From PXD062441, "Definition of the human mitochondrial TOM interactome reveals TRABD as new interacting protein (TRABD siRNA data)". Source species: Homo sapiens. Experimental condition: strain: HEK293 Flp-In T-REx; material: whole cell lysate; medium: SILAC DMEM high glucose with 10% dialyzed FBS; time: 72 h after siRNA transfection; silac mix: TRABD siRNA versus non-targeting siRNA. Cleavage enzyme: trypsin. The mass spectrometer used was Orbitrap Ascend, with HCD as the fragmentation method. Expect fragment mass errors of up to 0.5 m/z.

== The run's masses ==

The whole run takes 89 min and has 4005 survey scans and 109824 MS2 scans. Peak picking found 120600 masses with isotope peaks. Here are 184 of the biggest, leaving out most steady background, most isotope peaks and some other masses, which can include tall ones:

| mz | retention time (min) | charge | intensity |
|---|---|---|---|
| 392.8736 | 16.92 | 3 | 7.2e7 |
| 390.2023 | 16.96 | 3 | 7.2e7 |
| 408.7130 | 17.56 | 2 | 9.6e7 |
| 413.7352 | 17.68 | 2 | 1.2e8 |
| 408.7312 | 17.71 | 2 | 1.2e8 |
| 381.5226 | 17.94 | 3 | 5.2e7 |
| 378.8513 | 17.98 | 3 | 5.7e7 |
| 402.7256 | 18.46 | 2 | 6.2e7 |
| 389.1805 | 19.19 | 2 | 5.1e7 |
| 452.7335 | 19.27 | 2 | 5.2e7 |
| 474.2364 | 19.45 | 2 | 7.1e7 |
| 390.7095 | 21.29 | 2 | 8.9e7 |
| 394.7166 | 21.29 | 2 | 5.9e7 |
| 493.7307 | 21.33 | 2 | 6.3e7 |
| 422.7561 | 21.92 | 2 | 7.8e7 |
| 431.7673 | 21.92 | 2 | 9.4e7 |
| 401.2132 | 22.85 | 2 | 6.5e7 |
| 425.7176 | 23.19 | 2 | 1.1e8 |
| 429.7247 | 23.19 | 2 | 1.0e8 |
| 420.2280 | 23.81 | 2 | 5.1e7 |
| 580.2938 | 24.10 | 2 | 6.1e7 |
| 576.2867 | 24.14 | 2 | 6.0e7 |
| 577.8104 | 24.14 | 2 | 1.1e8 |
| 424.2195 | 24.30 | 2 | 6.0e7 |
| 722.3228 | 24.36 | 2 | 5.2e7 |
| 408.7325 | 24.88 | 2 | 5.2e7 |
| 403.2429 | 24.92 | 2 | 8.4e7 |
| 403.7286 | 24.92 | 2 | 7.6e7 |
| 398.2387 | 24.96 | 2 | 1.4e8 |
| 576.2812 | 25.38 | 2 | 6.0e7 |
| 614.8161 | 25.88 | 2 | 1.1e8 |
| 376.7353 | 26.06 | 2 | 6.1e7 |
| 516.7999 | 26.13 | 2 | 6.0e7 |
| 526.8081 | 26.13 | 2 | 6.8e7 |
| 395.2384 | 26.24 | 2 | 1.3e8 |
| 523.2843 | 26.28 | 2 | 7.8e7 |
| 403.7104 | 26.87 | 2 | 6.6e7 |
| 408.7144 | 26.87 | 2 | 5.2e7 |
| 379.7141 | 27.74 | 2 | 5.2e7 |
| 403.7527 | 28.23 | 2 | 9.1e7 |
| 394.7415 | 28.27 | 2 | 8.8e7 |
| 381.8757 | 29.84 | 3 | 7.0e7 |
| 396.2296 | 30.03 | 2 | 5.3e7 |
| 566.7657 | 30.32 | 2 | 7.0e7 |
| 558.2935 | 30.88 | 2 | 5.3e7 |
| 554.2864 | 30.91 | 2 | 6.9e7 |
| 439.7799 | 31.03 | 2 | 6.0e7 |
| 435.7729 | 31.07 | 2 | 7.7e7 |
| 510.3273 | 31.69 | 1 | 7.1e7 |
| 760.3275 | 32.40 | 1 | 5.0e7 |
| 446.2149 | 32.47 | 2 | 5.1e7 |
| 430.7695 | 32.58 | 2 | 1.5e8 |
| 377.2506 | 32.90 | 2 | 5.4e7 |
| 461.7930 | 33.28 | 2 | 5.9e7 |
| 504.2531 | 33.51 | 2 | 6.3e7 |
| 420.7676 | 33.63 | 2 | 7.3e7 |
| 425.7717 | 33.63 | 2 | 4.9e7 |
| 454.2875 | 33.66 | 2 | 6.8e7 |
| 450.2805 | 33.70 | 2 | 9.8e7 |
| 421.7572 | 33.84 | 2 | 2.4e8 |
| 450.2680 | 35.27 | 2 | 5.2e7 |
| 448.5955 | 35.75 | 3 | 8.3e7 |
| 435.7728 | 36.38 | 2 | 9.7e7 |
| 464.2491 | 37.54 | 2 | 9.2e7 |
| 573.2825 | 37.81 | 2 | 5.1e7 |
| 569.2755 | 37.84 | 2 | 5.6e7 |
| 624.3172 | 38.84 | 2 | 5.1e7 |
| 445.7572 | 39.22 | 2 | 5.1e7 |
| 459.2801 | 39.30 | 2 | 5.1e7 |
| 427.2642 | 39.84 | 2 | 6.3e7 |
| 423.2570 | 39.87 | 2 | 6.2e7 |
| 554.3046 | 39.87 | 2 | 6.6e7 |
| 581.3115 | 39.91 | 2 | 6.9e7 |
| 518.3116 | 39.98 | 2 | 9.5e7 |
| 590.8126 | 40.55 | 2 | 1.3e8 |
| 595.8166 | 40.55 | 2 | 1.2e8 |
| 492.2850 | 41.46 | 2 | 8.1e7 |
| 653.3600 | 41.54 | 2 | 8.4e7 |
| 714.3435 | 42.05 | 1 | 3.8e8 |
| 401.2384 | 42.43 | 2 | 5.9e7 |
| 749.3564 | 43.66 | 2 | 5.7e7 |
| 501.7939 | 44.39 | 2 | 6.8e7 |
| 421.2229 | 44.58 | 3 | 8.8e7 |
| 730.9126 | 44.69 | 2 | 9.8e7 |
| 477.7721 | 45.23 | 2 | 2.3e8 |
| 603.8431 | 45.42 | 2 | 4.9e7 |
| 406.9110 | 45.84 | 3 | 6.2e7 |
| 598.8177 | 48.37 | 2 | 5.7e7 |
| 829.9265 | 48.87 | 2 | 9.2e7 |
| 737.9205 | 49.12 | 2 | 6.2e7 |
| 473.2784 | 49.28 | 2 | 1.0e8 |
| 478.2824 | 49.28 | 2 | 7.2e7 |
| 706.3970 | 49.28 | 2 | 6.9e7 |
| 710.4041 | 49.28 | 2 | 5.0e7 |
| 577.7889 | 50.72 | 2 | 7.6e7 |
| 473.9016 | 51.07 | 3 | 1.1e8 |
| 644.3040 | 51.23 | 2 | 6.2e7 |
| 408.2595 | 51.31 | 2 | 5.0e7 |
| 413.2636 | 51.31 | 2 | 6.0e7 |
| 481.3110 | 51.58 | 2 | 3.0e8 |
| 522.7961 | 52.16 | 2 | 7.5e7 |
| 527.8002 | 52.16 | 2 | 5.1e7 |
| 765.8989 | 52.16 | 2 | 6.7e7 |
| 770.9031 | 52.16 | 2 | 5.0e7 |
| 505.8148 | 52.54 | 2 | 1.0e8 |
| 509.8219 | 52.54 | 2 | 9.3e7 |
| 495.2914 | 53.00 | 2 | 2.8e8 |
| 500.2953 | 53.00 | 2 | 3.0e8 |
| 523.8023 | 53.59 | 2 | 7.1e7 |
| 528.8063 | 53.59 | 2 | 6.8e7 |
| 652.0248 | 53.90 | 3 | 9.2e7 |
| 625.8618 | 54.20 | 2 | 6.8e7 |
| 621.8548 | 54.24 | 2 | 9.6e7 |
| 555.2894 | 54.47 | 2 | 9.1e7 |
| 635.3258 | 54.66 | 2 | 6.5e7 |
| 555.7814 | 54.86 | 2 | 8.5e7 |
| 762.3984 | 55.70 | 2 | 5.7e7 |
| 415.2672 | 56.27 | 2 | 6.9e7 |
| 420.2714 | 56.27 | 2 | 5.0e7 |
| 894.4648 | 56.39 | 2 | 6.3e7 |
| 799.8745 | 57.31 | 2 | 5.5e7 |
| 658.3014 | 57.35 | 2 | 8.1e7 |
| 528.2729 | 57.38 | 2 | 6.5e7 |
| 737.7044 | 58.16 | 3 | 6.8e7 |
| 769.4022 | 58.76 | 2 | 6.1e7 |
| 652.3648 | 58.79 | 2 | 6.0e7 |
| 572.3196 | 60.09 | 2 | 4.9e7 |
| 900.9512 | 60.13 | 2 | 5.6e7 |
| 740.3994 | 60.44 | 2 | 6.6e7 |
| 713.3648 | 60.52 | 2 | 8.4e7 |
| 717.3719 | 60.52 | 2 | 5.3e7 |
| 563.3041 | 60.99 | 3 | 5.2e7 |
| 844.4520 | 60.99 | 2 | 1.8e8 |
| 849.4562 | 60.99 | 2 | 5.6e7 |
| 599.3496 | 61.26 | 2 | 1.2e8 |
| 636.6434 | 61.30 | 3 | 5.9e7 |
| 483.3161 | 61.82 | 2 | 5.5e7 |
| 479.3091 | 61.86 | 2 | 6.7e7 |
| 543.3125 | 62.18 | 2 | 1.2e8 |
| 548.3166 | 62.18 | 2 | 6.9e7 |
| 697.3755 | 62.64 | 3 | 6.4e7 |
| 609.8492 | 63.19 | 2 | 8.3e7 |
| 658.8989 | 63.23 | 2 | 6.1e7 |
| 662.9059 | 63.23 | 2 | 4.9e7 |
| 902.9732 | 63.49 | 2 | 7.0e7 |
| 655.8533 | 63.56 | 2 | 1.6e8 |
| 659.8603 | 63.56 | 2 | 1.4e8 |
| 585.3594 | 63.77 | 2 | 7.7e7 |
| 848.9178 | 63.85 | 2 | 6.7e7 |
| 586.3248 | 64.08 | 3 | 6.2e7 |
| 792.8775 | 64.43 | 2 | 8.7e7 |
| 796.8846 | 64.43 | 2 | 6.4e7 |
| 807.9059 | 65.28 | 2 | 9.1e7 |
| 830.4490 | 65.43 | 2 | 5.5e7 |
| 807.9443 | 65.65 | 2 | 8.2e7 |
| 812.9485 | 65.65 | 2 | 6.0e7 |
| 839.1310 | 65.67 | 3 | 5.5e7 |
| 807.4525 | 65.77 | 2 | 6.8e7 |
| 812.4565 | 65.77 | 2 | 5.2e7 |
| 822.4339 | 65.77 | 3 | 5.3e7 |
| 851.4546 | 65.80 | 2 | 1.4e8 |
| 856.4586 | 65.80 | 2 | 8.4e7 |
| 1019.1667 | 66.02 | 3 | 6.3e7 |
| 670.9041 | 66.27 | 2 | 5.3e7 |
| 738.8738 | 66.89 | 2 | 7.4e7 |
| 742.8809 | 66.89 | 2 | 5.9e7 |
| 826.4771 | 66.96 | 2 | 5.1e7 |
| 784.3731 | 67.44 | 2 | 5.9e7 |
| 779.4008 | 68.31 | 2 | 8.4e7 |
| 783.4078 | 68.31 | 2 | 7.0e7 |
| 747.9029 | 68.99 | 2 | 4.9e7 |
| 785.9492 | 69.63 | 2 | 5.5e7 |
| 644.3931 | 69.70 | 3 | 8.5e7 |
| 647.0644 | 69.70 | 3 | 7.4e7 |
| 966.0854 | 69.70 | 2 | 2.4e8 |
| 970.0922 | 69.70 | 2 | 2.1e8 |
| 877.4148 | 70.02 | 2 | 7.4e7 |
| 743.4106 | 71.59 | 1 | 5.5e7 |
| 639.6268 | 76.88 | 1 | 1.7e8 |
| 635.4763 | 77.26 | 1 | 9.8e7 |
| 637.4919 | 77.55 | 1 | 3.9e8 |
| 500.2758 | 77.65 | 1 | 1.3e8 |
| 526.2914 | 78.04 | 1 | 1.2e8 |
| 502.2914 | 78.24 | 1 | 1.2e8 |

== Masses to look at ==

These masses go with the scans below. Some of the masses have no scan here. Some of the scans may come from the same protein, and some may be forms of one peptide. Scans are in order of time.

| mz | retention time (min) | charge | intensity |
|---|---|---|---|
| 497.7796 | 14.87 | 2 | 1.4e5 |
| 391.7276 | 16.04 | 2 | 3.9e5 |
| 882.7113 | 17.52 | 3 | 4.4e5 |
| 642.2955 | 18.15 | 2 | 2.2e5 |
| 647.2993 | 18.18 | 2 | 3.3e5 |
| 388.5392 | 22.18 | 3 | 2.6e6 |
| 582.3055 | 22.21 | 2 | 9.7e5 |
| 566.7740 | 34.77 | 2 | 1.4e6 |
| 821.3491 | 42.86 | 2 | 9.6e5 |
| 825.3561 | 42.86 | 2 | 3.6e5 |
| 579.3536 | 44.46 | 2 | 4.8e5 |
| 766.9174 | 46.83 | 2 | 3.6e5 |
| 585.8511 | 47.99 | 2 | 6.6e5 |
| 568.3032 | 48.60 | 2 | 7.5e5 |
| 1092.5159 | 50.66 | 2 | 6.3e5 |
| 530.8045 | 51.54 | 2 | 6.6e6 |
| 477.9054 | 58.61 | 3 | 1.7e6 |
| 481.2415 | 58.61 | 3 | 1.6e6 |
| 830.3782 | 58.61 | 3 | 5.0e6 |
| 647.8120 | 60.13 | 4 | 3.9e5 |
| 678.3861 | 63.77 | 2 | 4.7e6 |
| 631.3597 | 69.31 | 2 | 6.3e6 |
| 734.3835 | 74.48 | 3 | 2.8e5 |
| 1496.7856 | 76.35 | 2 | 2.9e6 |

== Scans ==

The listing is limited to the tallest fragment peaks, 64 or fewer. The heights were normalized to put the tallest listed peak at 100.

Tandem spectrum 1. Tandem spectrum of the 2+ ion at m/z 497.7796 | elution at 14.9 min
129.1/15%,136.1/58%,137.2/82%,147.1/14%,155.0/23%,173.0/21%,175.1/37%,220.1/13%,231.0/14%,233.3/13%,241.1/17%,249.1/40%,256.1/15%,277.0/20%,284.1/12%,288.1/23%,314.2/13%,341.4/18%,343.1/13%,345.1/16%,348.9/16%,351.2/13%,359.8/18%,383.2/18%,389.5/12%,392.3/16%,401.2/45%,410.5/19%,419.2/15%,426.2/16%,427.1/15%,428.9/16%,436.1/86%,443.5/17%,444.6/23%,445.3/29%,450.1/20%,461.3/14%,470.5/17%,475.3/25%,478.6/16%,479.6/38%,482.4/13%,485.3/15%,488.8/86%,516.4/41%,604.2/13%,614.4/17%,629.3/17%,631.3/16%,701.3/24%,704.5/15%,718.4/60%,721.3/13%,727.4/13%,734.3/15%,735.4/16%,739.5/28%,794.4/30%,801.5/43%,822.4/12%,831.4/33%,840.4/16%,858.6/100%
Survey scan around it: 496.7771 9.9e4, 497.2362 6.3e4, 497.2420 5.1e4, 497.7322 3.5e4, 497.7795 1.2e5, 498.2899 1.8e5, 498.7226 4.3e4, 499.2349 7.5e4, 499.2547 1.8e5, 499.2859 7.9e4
Assignments: y2 = 256.1, y3 = 419.2, y4 = 516.4, y6 = 704.5, y7 = 801.5, y7 2+ = 401.2, y8 = 858.6, b7 = 739.5, y1-H2O = 137.2, b5-H2O = 461.3, precursor-H2O 2+ = 488.8, imm. Y = 136.1
Sequence: K(+8.01)GPSTPYTK(+8.01)
Posterior probability: 0.99
Lower-ranked matches: n/a

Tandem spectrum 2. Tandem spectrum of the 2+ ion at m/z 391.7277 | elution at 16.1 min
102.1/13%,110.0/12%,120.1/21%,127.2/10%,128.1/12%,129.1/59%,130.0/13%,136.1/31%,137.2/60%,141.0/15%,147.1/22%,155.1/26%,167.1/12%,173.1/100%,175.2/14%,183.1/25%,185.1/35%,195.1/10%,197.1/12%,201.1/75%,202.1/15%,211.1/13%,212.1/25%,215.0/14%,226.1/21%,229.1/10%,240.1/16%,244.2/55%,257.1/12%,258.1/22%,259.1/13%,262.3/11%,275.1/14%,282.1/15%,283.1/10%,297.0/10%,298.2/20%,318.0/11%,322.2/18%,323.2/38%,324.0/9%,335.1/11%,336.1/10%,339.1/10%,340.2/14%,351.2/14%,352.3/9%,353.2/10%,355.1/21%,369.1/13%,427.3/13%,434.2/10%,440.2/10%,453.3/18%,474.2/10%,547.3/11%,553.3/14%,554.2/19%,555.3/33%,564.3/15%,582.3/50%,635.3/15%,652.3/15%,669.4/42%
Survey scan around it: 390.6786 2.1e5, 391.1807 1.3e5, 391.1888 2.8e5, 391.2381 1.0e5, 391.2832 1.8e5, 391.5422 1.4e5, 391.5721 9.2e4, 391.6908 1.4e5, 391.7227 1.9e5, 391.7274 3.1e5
Assignments: y1 = 155.1, y2 = 212.1, y3 = 340.2, y4 = 453.3, y5 = 582.3, b2 = 201.1, y1-H2O = 137.2, y2-NH3 = 195.1, y3-NH3 = 323.2, y5-H2O = 564.3, b2-H2O = 183.1, b5-H2O = 553.3, b5-NH3 = 554.2, a2 = 173.1
Sequence: TVELQGK(+8.01)
Posterior probability: 0.99
Lower-ranked matches: n/a

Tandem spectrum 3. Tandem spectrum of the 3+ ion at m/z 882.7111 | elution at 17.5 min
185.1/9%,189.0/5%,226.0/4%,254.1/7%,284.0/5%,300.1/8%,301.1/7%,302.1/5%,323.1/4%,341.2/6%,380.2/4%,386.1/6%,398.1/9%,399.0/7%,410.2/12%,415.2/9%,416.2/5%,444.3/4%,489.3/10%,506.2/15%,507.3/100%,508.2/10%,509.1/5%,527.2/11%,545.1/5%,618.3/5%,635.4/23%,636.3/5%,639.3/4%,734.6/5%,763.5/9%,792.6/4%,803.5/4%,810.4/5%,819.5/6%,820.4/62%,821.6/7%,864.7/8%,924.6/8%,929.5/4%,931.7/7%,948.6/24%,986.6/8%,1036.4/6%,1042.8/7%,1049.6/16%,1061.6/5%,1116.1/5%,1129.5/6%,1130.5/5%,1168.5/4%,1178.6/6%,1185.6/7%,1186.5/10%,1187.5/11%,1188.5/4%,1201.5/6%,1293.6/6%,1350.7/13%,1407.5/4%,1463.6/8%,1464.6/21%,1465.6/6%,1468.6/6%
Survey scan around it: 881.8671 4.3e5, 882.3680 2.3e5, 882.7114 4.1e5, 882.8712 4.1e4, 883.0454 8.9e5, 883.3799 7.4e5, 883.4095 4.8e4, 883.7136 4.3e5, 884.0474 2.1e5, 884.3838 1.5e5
Assignments: y1 = 185.1, y3 = 410.2, y4 = 507.3, y5 = 635.4, y6 = 763.5, y7 = 820.4, y8 = 948.6, y9 = 1049.6, y10 = 1178.6, y11 = 1293.6, y12 = 1350.7, y16 2+ = 929.5, y19 2+ = 1116.1, y21 2+ = 1201.5, b4 = 416.2, b5 = 545.1, b10 = 1168.5, b13 = 1468.6, y4-H2O = 489.3, y7-NH3 = 803.5, b3-H2O = 284.0, b4-H2O = 398.1, b5-H2O = 527.2, b9-H2O = 1036.4, y4 isotope = 508.2, y5 isotope = 636.3, y7 isotope = 821.6
Sequence: EDGNEEDK(+8.01)ENQGDETQGQQPPQR(+10.01)
Posterior probability: 0.99
Lower-ranked matches: n/a

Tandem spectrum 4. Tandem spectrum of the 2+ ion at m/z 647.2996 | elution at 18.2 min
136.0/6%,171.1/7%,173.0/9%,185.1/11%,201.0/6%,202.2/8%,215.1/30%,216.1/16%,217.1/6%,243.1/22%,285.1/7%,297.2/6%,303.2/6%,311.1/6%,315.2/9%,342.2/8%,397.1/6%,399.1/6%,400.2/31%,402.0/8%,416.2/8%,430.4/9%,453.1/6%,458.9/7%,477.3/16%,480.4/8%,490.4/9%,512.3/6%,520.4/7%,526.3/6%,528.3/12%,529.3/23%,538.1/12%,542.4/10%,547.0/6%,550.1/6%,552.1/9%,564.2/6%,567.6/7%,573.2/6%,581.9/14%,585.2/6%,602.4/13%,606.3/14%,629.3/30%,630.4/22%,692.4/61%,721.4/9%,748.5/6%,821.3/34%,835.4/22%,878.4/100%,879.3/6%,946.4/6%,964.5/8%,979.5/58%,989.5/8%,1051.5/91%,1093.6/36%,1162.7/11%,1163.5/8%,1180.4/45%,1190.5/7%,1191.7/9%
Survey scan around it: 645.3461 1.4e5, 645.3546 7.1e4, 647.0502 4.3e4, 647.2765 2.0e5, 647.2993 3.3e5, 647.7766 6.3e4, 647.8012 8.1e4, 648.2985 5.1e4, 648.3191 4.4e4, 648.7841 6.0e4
Assignments: y1 = 185.1, y3 = 400.2, y4 = 529.3, y5 = 692.4, y6 = 821.3, y7 = 878.4, y8 = 979.5, y8 2+ = 490.4, y9 = 1093.6, y10 = 1180.4, b2 = 201.0, b3 = 315.2, b4 = 416.2, b6 = 602.4, y4-NH3 = 512.3, y10-H2O 2+ = 581.9, b3-H2O = 297.2, b4-NH3 = 399.1, b6-NH3 = 585.2, b7-NH3 = 748.5, b9-NH3 = 964.5, a2 = 173.0, imm. Y = 136.0, y7 isotope = 879.3
Sequence: LSNTGEYESQR(+10.01)
Posterior probability: 0.99
Lower-ranked matches: n/a

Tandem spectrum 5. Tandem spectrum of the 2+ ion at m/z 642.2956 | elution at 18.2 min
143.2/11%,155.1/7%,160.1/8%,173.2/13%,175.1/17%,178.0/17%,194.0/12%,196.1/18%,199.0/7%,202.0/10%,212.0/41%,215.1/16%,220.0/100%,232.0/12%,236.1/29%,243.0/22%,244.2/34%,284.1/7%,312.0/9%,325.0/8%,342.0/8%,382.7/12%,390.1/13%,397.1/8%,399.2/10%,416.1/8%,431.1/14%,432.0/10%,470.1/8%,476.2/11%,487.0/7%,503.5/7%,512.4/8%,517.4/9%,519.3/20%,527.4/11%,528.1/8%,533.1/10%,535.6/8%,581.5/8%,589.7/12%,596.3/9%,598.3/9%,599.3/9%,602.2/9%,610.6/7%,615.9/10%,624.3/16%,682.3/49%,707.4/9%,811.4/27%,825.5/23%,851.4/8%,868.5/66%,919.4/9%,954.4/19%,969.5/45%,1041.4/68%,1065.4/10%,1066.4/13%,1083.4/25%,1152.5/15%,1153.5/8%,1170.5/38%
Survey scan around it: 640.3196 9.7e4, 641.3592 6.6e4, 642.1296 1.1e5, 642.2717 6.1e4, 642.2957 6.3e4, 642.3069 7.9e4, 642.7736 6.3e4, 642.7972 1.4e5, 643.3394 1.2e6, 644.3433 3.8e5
Against scan 4, this peptide measures about 10.01 Da lighter. Recurring here: scan 4's b4 and b6. Shifted by that mass: scan 4's y1 to 175.1, y3 to 390.1, y4 to 519.3, y5 to 682.3, y6 to 811.4.
Assignments: y1 = 175.1, y3 = 390.1, y4 = 519.3, y5 = 682.3, y6 = 811.4, y7 = 868.5, y8 = 969.5, y9 = 1083.4, y10 = 1170.5, b4 = 416.1, b6 = 602.2, y6-H2O 2+ = 397.1, y7-NH3 = 851.4, y10-H2O = 1152.5, b4-NH3 = 399.2, a2 = 173.2
Sequence: LSNTGEYESQR
Posterior probability: 0.99
Lower-ranked matches: n/a

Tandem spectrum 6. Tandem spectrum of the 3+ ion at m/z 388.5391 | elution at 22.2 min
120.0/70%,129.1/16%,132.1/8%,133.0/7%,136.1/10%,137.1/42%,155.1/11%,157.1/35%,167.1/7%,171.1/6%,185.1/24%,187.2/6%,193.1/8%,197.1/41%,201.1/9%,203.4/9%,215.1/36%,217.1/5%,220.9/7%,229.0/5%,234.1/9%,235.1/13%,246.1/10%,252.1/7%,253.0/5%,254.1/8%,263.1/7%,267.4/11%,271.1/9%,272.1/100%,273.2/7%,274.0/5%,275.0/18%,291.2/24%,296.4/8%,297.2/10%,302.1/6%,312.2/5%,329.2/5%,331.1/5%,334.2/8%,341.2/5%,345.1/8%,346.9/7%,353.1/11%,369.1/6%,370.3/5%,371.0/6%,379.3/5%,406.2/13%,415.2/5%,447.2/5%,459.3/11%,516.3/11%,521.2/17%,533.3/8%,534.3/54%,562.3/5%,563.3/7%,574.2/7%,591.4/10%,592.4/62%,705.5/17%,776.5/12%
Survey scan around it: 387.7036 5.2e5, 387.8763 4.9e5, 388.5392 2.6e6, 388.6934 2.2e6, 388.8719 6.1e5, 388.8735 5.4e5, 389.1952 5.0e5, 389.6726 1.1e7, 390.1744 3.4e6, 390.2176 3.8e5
Assignments: y1 = 155.1, y2 = 291.2, y3 = 406.2, y4 = 521.2, y5 = 592.4, y6 = 705.5, y6 2+ = 353.1, y7 = 776.5, b2 = 275.0, b4 = 459.3, y1-H2O = 137.1, y9-H2O 2+ = 516.3
Sequence: NC(+57.02)LALADDK(+8.01)K(+8.01)
Posterior probability: 0.99
Lower-ranked matches: n/a

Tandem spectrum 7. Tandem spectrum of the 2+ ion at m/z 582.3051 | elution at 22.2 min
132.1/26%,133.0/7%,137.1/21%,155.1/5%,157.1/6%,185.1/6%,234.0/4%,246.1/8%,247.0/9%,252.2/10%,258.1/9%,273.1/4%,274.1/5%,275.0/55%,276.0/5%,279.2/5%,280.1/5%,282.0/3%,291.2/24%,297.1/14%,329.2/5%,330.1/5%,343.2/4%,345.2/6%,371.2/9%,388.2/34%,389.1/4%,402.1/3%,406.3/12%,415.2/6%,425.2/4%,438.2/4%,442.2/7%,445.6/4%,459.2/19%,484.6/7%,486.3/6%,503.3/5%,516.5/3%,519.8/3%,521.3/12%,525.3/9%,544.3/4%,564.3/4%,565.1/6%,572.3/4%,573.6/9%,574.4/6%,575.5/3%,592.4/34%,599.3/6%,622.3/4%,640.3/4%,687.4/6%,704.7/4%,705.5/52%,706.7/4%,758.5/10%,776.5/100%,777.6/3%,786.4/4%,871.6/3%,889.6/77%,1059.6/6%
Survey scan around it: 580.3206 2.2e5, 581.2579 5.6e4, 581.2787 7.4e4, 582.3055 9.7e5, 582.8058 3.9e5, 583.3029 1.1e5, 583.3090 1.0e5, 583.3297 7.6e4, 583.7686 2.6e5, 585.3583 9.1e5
The same neutral mass as scan 6, in a different charge state and at about the same time. The peaks in common include scan 6's b4, y1, y2, y3, y4, y5, y6 and y7.
Assignments: y1 = 155.1, y2 = 291.2, y3 = 406.3, y4 = 521.3, y5 = 592.4, y5 2+ = 297.1, y6 = 705.5, y7 = 776.5, y8 = 889.6, y9 2+ = 525.3, b2 = 275.0, b3 = 388.2, b4 = 459.2, b5 = 572.3, y1-H2O = 137.1, y2-H2O = 273.1, y4-H2O = 503.3, y6-H2O = 687.4, y8-H2O = 871.6, b2-NH3 = 258.1, b3-NH3 = 371.2, b4-NH3 = 442.2, a2 = 247.0, a5 = 544.3, y7-H2O or b7 = 758.5, precursor-H2O 2+ = 573.6, b3 isotope = 389.1, y6 isotope = 706.7, y7 isotope = 777.6
Sequence: NC(+57.02)LALADDK(+8.01)K(+8.01)
Posterior probability: 0.99
Lower-ranked matches: n/a

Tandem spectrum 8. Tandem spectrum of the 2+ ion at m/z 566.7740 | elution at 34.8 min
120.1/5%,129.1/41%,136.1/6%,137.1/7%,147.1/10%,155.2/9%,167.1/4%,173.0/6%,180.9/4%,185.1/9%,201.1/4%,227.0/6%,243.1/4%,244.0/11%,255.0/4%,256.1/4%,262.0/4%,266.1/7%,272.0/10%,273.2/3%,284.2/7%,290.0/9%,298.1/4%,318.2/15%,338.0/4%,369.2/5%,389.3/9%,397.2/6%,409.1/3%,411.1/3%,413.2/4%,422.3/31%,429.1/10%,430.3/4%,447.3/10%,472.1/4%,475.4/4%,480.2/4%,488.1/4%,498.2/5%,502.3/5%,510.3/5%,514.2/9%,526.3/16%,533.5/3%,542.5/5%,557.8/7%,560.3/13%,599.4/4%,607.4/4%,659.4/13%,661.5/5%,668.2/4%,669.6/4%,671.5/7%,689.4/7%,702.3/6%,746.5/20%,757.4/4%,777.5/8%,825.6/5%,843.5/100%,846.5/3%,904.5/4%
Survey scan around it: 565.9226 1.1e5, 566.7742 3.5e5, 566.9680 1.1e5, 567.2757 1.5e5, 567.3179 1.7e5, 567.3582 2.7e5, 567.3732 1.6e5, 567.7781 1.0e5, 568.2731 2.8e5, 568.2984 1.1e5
Assignments: y1 = 155.2, y2 = 318.2, y3 = 447.3, y4 = 560.3, y5 = 659.4, y6 = 746.5, y7 = 843.5, y7 2+ = 422.3, y8 2+ = 502.3, b2 = 290.0, b2-H2O = 272.0, b3-H2O = 369.2, a2 = 262.0, precursor-H2O 2+ = 557.8, imm. Y = 136.1
Sequence: EC(+57.02)PSVLEYK(+8.01)
Posterior probability: 0.99
Lower-ranked matches: n/a

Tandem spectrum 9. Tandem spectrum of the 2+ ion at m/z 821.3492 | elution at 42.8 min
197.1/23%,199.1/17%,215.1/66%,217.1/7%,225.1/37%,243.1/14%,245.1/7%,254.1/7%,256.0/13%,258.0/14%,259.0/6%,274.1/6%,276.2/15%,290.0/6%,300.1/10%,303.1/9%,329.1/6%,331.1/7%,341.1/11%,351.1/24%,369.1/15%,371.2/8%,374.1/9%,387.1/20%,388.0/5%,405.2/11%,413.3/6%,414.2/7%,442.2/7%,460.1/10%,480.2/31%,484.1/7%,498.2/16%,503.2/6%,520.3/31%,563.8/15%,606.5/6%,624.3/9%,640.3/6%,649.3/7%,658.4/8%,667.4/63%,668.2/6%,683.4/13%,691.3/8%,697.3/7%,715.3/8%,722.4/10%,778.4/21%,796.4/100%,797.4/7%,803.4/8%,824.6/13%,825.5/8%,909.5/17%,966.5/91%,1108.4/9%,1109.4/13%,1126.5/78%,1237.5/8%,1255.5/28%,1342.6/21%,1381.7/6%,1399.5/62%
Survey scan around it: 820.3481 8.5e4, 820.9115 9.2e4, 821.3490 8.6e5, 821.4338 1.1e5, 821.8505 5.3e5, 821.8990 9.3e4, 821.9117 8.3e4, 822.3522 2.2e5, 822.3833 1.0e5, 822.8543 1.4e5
Assignments: y2 = 276.2, y3 = 405.2, y4 = 520.3, y5 = 667.4, y6 = 796.4, y7 = 909.5, y8 = 966.5, y9 = 1126.5, y9 2+ = 563.8, y10 = 1255.5, y11 = 1342.6, y12 = 1399.5, b2 = 243.1, b3 = 300.1, b4 = 387.1, y4-NH3 = 503.2, y5-H2O = 649.3, y6-H2O = 778.4, y9-H2O = 1108.4, y9-NH3 = 1109.4, y12-H2O = 1381.7, y12-H2O 2+ = 691.3, b2-H2O = 225.1, b4-H2O = 369.1, b5-H2O = 498.2, b6-H2O = 658.4, b7-H2O = 715.3, a2 = 215.1, b4 isotope = 388.0, y5 isotope = 668.2, y6 isotope = 797.4
Sequence: ELGSEC(+57.02)GIEFDEEK
Posterior probability: 0.99
Lower-ranked matches: n/a

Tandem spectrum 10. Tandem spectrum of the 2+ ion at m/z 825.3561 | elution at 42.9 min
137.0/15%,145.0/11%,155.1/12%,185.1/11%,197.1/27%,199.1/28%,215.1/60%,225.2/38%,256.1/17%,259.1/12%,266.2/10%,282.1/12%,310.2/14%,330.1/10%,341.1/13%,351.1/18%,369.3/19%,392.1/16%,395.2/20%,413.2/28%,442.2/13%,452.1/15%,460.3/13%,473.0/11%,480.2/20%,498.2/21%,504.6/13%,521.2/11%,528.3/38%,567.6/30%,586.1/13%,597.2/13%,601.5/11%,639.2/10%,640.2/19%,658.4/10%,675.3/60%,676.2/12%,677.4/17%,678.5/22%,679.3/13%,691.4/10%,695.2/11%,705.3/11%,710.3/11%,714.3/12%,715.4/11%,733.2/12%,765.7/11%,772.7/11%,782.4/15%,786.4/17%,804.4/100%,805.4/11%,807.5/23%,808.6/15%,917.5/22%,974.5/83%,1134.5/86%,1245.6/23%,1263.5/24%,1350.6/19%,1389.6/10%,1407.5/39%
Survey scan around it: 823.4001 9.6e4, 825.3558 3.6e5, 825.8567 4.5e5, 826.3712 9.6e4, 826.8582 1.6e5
Against scan 9, the neutral mass is about 8.01 Da heavier. Shifted by that mass: scan 9's y3 to 413.2, y4 to 528.3, y5 to 675.3, y6 to 804.4, y7 to 917.5.
Assignments: y1 = 155.1, y3 = 413.2, y4 = 528.3, y5 = 675.3, y6 = 804.4, y7 = 917.5, y8 = 974.5, y9 = 1134.5, y10 = 1263.5, y11 = 1350.6, y12 = 1407.5, b6 = 676.2, b7 = 733.2, y1-H2O = 137.0, y2-H2O = 266.2, y3-H2O = 395.2, y6-H2O = 786.4, y12-H2O = 1389.6, b2-H2O = 225.2, b3-H2O = 282.1, b5-H2O = 498.2, a2 = 215.1, a7 = 705.3, y5-NH3 or b6-H2O = 658.4, y6 isotope = 805.4
Sequence: ELGSEC(+57.02)GIEFDEEK(+8.01)
Posterior probability: 0.99
Lower-ranked matches: n/a

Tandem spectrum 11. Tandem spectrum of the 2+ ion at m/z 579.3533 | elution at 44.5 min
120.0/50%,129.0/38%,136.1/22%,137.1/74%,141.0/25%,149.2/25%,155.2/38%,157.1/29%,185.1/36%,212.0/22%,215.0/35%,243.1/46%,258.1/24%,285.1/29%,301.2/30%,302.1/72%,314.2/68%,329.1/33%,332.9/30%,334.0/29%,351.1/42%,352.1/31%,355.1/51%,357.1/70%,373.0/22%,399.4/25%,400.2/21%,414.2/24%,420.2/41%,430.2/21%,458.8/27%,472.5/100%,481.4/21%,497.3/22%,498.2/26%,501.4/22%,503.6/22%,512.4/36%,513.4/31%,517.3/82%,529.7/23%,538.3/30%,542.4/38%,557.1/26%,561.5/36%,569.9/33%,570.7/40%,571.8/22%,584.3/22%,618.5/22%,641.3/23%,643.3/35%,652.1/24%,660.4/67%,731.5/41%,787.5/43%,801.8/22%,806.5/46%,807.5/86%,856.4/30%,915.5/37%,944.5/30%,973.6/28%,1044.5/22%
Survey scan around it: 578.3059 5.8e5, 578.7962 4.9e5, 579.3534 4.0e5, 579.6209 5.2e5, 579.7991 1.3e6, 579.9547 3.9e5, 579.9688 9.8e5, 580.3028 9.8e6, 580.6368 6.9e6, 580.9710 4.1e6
Assignments: y1 = 155.2, y4 = 420.2, y5 = 517.3, y6 = 618.5, y7 = 731.5, y9 = 915.5, y9 2+ = 458.8, y10 = 1044.5, b2 = 243.1, b3 = 314.2, b6 = 641.3, y1-H2O = 137.1, a2 = 215.0, precursor-H2O 2+ = 570.7
Sequence: LEAIITPPPAK(+8.01)
Posterior probability: 0.99
Lower-ranked matches: n/a

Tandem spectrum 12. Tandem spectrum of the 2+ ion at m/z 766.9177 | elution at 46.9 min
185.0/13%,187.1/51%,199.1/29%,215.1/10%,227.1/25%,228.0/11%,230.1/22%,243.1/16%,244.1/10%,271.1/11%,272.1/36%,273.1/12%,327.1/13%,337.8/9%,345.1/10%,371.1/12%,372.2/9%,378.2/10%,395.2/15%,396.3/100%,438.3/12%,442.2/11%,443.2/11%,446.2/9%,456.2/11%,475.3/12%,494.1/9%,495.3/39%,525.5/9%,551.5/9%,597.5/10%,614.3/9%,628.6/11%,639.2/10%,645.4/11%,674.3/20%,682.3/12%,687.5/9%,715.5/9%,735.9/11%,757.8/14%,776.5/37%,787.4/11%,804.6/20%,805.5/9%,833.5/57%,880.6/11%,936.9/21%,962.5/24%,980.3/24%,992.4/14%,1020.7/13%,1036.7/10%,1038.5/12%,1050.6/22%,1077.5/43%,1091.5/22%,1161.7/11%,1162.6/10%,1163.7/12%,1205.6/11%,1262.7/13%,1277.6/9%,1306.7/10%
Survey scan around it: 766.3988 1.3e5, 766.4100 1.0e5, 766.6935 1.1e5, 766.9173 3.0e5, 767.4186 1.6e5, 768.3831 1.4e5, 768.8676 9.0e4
Assignments: y1 = 185.0, y4 = 396.3, y5 = 495.3, y8 = 776.5, y9 = 833.5, y10 = 962.5, y11 = 1077.5, y12 = 1205.6, y13 = 1306.7, b2 = 227.1, b4 = 456.2, b10 = 1038.5, y4-H2O = 378.2, b4-H2O = 438.3, b6-H2O = 682.3, a2 = 199.1, precursor-H2O 2+ = 757.8
Sequence: LLTQDEGPALVPGGR(+10.01)
Posterior probability: 0.99
Lower-ranked matches: n/a

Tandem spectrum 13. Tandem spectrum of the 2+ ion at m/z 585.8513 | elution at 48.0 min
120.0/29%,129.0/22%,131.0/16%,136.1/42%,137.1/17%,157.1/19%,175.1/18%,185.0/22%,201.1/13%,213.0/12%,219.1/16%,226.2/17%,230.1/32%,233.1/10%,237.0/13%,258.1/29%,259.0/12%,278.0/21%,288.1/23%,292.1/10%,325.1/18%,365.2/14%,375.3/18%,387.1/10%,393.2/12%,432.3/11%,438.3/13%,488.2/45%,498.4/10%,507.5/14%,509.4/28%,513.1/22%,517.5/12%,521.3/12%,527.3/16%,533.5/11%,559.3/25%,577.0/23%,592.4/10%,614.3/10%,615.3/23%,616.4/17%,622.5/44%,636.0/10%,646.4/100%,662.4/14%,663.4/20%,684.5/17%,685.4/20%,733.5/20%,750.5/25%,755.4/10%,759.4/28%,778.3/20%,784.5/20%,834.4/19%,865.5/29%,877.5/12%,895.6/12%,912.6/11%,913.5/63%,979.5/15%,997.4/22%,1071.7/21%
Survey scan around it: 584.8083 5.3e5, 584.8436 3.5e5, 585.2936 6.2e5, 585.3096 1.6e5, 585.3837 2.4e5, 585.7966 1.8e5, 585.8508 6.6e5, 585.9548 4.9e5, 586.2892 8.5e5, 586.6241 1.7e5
Assignments: y2 = 226.2, y4 = 438.3, y5 = 509.4, y6 = 622.5, y7 = 750.5, y8 = 913.5, y10 = 1071.7, b2 = 157.1, b3 = 258.1, b6 = 662.4, a3 = 230.1, a4 = 393.2, a5 = 521.3, y7-NH3 or b7 = 733.5, precursor-H2O 2+ = 577.0, imm. Y = 136.1
Sequence: VGTYQLAIVAK(+8.01)
Posterior probability: 0.99
Lower-ranked matches: n/a

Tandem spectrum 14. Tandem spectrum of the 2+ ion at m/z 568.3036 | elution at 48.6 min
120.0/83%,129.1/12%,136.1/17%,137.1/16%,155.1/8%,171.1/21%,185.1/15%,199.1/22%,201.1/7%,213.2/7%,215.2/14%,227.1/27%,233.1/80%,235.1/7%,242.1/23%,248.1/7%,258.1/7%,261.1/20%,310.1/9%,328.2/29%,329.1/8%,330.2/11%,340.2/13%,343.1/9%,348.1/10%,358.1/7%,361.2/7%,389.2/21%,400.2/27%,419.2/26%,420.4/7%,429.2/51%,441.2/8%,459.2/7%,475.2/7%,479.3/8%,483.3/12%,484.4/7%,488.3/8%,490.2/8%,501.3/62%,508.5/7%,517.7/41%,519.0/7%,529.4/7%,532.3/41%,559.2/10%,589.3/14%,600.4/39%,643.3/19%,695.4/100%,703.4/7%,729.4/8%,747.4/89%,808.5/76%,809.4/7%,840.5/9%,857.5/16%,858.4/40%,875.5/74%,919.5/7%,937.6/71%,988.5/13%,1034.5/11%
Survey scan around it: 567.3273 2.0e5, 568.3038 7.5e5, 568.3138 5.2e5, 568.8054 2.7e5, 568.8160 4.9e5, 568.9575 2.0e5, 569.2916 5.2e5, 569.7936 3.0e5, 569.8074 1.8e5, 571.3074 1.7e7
Assignments: y1 = 185.1, y3 = 419.2, y4 = 532.3, y5 = 695.4, y6 = 808.5, y7 = 937.6, y8 = 1034.5, y8 2+ = 517.7, b2 = 199.1, b3 = 328.2, b4 = 441.2, y2-H2O = 330.2, y7-H2O = 919.5, b3-H2O = 310.1, a2 = 171.1, y2 or y5 2+ = 348.1, precursor-H2O 2+ = 559.2, imm. Y = 136.1, y3 isotope = 420.4, y6 isotope = 809.4
Sequence: TPEIYLAYR(+10.01)
Posterior probability: 0.99
Lower-ranked matches: n/a

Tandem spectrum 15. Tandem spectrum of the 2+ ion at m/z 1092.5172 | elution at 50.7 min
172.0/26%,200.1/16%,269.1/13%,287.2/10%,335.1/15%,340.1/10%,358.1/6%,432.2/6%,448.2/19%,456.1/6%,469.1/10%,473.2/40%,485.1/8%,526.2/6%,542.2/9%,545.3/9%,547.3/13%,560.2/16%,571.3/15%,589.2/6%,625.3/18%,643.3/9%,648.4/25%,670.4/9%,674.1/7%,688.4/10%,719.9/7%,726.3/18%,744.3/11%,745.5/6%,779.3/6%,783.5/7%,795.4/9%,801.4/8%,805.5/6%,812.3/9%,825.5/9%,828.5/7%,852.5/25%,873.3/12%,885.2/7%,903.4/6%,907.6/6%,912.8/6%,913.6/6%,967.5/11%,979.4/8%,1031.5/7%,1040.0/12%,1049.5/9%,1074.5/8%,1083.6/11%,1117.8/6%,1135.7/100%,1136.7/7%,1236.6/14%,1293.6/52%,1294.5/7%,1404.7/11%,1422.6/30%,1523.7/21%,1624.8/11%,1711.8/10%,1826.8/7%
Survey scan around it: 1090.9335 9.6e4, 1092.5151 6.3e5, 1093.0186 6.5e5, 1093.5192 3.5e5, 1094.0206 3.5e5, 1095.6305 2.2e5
Assignments: y3 = 335.1, y4 = 448.2, y5 = 547.3, y6 = 648.4, y7 = 795.4, y8 = 852.5, y9 = 967.5, y11 = 1135.7, y12 = 1236.6, y13 = 1293.6, y14 = 1422.6, y15 = 1523.7, y16 = 1624.8, y17 = 1711.8, y18 = 1826.8, b2 = 200.1, b3 = 287.2, b4 = 358.1, b5 = 473.2, b6 = 560.2, b11 = 1049.5, y14-H2O = 1404.7, b3-H2O = 269.1, b4-H2O = 340.1, b5-NH3 = 456.1, b6-H2O = 542.2, b7-H2O = 643.3, b8-H2O = 744.3, b9-H2O = 873.3, b11-H2O = 1031.5, a2 = 172.0, precursor-H2O 2+ = 1083.6, b8-H2O isotope = 745.5, y11 isotope = 1136.7, y13 isotope = 1294.5
Sequence: (+57.02)-AASADSTTEGTPADGFTVLSTK
Posterior probability: 0.65
Lower-ranked matches: n/a

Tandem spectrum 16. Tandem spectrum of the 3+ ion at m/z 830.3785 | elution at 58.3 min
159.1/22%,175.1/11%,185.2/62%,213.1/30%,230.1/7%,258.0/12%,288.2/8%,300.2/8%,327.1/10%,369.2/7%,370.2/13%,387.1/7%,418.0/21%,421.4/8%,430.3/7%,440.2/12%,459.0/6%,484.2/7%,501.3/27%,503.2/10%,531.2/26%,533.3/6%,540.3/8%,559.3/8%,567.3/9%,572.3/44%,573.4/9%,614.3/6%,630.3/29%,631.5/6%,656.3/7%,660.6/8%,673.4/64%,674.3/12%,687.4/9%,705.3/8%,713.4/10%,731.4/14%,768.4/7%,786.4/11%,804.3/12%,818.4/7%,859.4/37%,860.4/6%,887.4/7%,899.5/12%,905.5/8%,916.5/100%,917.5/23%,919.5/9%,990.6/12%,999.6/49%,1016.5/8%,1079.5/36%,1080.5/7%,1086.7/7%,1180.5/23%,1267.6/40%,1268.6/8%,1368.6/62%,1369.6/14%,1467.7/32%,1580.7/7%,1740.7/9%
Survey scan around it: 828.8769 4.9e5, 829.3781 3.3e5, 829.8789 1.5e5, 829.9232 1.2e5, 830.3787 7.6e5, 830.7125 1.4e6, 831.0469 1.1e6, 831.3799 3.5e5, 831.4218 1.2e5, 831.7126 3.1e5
Assignments: -
Sequence: none found

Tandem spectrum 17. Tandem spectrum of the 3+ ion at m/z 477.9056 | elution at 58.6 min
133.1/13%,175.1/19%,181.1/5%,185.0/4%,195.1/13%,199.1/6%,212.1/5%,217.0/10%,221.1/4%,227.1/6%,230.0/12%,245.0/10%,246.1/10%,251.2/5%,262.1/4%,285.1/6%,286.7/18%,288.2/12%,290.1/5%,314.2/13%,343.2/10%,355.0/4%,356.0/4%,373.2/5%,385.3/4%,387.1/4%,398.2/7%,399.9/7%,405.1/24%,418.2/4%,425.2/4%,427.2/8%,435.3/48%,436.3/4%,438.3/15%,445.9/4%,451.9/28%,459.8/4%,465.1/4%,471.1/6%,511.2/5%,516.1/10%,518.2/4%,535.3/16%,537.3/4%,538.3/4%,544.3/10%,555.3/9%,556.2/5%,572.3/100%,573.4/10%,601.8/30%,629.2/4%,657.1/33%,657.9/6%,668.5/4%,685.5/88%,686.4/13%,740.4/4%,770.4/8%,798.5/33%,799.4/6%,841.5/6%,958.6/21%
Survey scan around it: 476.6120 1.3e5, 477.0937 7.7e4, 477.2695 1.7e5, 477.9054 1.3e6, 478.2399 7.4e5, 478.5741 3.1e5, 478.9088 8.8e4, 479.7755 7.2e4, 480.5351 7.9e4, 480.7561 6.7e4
Assignments: y1 = 175.1, y2 = 288.2, y3 = 435.3, y4 = 572.3, y4 2+ = 286.7, y5 = 685.5, y5 2+ = 343.2, y6 = 798.5, y6 2+ = 399.9, y7 = 958.6, y8 2+ = 544.3, y9 2+ = 601.8, b2 = 230.0, b10 2+ = 629.2, y3-NH3 = 418.2, y4-NH3 = 555.3, y8-H2O 2+ = 535.3, b2-H2O = 212.1, y3 isotope = 436.3, y4 isotope = 573.4, y5 isotope = 686.4, y6 isotope = 799.4
Sequence: TQDEC(+57.02)ILHFLR
Posterior probability: 0.99
Lower-ranked matches: n/a

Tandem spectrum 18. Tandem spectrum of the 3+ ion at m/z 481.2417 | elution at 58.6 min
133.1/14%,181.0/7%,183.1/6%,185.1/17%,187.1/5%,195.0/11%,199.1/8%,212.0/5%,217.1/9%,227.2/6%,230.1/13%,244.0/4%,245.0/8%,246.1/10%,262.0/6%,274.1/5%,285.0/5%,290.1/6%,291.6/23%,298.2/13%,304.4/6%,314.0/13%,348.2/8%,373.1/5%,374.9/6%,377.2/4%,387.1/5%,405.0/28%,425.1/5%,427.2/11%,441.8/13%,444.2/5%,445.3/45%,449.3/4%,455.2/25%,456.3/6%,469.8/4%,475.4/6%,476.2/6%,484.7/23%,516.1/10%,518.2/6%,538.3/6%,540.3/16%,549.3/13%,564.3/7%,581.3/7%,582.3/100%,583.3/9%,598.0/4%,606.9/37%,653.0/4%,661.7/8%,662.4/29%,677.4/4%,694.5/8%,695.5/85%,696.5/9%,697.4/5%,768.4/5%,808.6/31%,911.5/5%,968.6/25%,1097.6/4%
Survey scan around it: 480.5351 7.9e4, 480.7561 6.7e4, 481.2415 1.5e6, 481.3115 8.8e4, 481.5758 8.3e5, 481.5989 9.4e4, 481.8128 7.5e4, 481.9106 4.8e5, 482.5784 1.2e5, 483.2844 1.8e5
Relative to scan 17, the neutral mass is about 10.01 Da heavier. The peaks in common include that scan's b2. Moved by the same mass, divided by the ion's charge: that scan's y1 to 185.1, y2 to 298.2, y3 to 445.3, y4 to 582.3, y4 2+ to 291.6.
Assignments: y1 = 185.1, y2 = 298.2, y3 = 445.3, y4 = 582.3, y4 2+ = 291.6, y5 = 695.5, y5 2+ = 348.2, y6 = 808.6, y7 = 968.6, y7 2+ = 484.7, y8 = 1097.6, y8 2+ = 549.3, y9 2+ = 606.9, b2 = 230.1, y3-H2O = 427.2, y8-H2O 2+ = 540.3, b2-H2O = 212.0, y6 2+ or y9 3+ = 405.0, y4 isotope = 583.3, y5 isotope = 696.5
Sequence: TQDEC(+57.02)ILHFLR(+10.01)
Posterior probability: 0.99
Lower-ranked matches: n/a

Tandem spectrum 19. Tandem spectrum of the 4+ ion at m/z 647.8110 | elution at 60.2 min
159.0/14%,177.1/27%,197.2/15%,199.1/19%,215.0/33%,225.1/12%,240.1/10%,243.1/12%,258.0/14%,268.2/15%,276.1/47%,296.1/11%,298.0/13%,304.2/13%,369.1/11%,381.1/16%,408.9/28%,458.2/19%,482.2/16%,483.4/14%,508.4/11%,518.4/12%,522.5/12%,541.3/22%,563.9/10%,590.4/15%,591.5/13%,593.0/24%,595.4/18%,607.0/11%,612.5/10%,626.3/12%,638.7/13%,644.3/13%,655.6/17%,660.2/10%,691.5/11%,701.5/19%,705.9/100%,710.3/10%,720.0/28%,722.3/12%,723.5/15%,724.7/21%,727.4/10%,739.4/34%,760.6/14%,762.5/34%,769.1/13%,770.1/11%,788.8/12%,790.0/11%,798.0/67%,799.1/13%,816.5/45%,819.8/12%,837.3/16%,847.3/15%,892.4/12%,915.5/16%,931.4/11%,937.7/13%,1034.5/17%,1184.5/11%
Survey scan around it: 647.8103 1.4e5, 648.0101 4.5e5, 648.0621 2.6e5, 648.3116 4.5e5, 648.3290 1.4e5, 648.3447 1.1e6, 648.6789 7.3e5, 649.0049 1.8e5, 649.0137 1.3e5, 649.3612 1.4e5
Assignments: y2 = 276.1, y6 = 760.6, y12 2+ = 739.4, y13 2+ = 788.8, y14 2+ = 837.3, b2 = 304.2, b7 2+ = 458.2, a1 = 177.1, imm. W = 159.0
Sequence: (+57.02)-FVIHC(+57.02)NSPVWGADKC(+57.02)EELLEK
Posterior probability: 0.35
Lower-ranked matches: n/a

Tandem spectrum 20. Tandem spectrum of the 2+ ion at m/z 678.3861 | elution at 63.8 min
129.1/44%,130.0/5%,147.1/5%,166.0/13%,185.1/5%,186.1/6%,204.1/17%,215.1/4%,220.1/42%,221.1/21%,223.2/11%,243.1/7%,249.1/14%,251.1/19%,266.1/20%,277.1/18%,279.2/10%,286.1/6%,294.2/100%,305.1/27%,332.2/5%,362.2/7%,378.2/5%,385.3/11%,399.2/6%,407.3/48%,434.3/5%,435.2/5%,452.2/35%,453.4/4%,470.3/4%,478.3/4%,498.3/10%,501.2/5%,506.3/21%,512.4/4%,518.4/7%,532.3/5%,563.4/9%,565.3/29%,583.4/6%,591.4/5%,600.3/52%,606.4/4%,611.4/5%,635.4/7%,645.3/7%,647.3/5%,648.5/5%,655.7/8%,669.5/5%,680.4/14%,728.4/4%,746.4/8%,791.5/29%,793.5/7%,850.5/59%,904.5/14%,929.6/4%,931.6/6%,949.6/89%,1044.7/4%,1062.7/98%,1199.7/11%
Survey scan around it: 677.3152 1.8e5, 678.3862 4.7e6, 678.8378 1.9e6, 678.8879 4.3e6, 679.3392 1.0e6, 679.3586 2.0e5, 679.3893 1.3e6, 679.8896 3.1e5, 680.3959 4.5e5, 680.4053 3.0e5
Assignments: y1 = 147.1, y2 = 294.2, y3 = 407.3, b8 = 949.6, b9 = 1062.7, y1-H2O = 129.1, y2-NH3 = 277.1, b8-H2O = 931.6, b9-H2O = 1044.7, precursor-H2O 2+ = 669.5
Sequence: QLEEALKHLFK
Posterior probability: 0.20
Lower-ranked matches: KEIFSKDTLFK (0.20); NISHLISAYLPK (0.10)
The evidence is split between these peptides.

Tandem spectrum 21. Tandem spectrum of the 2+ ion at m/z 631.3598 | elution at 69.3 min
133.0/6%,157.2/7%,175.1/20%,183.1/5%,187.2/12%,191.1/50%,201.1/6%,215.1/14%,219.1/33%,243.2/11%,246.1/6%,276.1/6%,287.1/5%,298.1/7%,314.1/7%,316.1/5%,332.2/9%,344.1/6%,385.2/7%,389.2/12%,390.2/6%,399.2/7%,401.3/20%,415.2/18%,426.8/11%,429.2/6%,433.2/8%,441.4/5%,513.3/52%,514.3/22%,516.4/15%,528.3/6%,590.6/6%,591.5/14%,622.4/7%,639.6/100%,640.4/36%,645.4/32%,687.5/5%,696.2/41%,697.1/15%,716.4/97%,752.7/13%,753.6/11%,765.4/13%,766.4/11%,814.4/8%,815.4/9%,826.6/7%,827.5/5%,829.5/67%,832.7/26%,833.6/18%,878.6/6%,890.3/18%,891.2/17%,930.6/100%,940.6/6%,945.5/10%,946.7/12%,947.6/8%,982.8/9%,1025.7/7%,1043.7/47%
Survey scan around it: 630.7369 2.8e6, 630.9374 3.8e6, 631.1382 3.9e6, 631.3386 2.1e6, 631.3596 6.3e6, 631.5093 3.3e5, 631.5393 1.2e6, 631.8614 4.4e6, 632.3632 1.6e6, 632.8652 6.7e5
Assignments: y1 = 175.1, y3 = 401.3, y4 = 516.4, y5 = 645.4, y6 = 716.4, y7 = 829.5, y8 = 930.6, y9 = 1043.7, b2 = 219.1, b3 = 332.2, b4 = 433.2, y1-H2O = 157.2, y9-H2O = 1025.7, b2-H2O = 201.1, b4-H2O = 415.2, b5-H2O = 528.3, a2 = 191.1, precursor-H2O 2+ = 622.4
Sequence: AFLTLAEDILR
Posterior probability: 0.99
Lower-ranked matches: n/a

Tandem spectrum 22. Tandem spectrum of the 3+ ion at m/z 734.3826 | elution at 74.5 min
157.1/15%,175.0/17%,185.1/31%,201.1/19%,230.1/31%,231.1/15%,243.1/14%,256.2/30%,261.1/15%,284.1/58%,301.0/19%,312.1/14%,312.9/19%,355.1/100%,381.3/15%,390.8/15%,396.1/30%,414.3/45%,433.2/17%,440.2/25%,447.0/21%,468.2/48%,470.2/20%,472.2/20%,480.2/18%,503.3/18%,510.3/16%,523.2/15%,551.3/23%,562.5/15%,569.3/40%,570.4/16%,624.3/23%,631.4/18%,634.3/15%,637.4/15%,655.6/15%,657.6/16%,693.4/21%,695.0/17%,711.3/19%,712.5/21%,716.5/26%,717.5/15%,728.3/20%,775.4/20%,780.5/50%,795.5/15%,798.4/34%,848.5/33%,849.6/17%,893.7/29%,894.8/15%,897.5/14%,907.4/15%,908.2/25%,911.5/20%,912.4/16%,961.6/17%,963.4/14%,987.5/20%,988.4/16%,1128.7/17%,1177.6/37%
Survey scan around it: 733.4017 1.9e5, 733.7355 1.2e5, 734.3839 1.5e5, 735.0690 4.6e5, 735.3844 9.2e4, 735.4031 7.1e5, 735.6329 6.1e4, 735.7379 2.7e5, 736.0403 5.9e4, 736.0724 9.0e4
Assignments: y4 = 503.3, y5 = 634.3, y7 = 848.5, y8 = 961.6, y10 = 1177.6, b2 = 301.0, b3 = 414.3, b4 2+ = 256.2, b5 = 624.3, b5 2+ = 312.9, b6 = 711.3, b7 = 798.4, b8 = 911.5, b14-H2O 2+ = 775.4, b6-H2O or y12-H2O 2+ = 693.4, b7-H2O or y14-H2O 2+ = 780.5, y7 isotope = 849.6
Sequence: HYLPLSSILDTLDVMAYNK(+8.01)
Posterior probability: 0.99
Lower-ranked matches: n/a

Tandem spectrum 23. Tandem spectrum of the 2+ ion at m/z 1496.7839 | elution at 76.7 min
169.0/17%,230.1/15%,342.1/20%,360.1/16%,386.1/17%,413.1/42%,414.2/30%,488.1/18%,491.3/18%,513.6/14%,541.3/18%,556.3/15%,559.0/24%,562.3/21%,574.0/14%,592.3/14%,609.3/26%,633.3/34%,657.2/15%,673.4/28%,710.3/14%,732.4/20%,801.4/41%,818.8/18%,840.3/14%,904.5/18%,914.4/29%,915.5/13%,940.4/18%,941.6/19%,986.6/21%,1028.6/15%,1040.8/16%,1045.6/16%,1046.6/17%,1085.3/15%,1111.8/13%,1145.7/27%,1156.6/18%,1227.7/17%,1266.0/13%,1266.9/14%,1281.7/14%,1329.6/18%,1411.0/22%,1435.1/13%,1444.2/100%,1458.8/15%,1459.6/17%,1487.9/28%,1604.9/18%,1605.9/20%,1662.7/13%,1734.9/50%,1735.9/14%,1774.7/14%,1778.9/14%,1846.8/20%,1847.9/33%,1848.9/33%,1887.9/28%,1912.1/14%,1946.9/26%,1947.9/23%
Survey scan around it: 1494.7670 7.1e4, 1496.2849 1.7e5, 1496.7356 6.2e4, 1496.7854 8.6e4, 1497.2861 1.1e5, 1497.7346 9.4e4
Assignments: -
Sequence: no reliable match

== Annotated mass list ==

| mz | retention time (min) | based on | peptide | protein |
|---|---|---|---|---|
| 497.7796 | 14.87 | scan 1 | K(+8.01)GPSTPYTK(+8.01) | SMARCC2 |
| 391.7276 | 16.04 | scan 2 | TVELQGK(+8.01) | RAB10 |
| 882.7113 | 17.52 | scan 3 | EDGNEEDK(+8.01)ENQGDETQGQQPPQR(+10.01) | YBX1 |
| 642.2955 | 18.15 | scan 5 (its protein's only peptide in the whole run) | LSNTGEYESQR | PNKD (rests on one peptide) |
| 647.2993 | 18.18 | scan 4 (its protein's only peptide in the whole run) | LSNTGEYESQR(+10.01) | PNKD (rests on one peptide) |
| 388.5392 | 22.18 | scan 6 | NC(+57.02)LALADDK(+8.01)K(+8.01) | MACROH2A1 |
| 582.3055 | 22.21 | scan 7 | NC(+57.02)LALADDK(+8.01)K(+8.01) | MACROH2A1 |
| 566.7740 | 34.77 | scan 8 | EC(+57.02)PSVLEYK(+8.01) | PSAT1 |
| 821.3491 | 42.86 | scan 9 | ELGSEC(+57.02)GIEFDEEK | DDOST |
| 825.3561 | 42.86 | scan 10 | ELGSEC(+57.02)GIEFDEEK(+8.01) | DDOST |
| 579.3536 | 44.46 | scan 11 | LEAIITPPPAK(+8.01) | MACROH2A1 |
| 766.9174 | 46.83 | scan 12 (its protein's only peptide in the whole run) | LLTQDEGPALVPGGR(+10.01) | IBA57 (rests on one peptide) |
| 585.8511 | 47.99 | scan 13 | VGTYQLAIVAK(+8.01) | MRI1 |
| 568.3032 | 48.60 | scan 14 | TPEIYLAYR(+10.01) | SMARCC2 (or a close relative) |
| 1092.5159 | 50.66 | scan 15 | (+57.02)-AASADSTTEGTPADGFTVLSTK (uncertain) | MACROH2A1, if the peptide is right |
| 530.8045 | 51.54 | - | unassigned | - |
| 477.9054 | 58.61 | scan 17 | TQDEC(+57.02)ILHFLR | SMARCC2 (or a close relative) |
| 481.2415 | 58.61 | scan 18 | TQDEC(+57.02)ILHFLR(+10.01) | SMARCC2 (or a close relative) |
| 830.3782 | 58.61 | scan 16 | unassigned | - |
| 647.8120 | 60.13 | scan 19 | (+57.02)-FVIHC(+57.02)NSPVWGADKC(+57.02)EELLEK (only a guess) | MACROH2A1, if the peptide is right |
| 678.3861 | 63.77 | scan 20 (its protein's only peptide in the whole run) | QLEEALKHLFK (only a guess) | HDDC3, if the peptide is right (rests on one peptide) |
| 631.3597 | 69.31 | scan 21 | AFLTLAEDILR | RAB10 |
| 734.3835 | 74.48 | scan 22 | HYLPLSSILDTLDVMAYNK(+8.01) | HEXA |
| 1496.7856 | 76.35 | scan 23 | unassigned | - |

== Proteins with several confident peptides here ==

- Scans 1, 14, 17 and 18: 3 peptides of SWI/SNF complex subunit SMARCC2 (SMARCC2, Q8TAQ2). These scans cover residues 318-326, 458-466 and 631-641 of its 1214 residues. 2 of the peptides could also come from a close relative.
- Scans 2 and 21: 2 peptides of Ras-related protein Rab-10 (RAB10, P61026). These scans cover residues 50-56 and 162-172 of its 200 residues.
- Scans 6, 7 and 11: 2 peptides of Core histone macro-H2A.1 (MACROH2A1, O75367). These scans cover residues 124-134 and 293-302 of its 369 residues. Scans 15 and 19 may belong here too.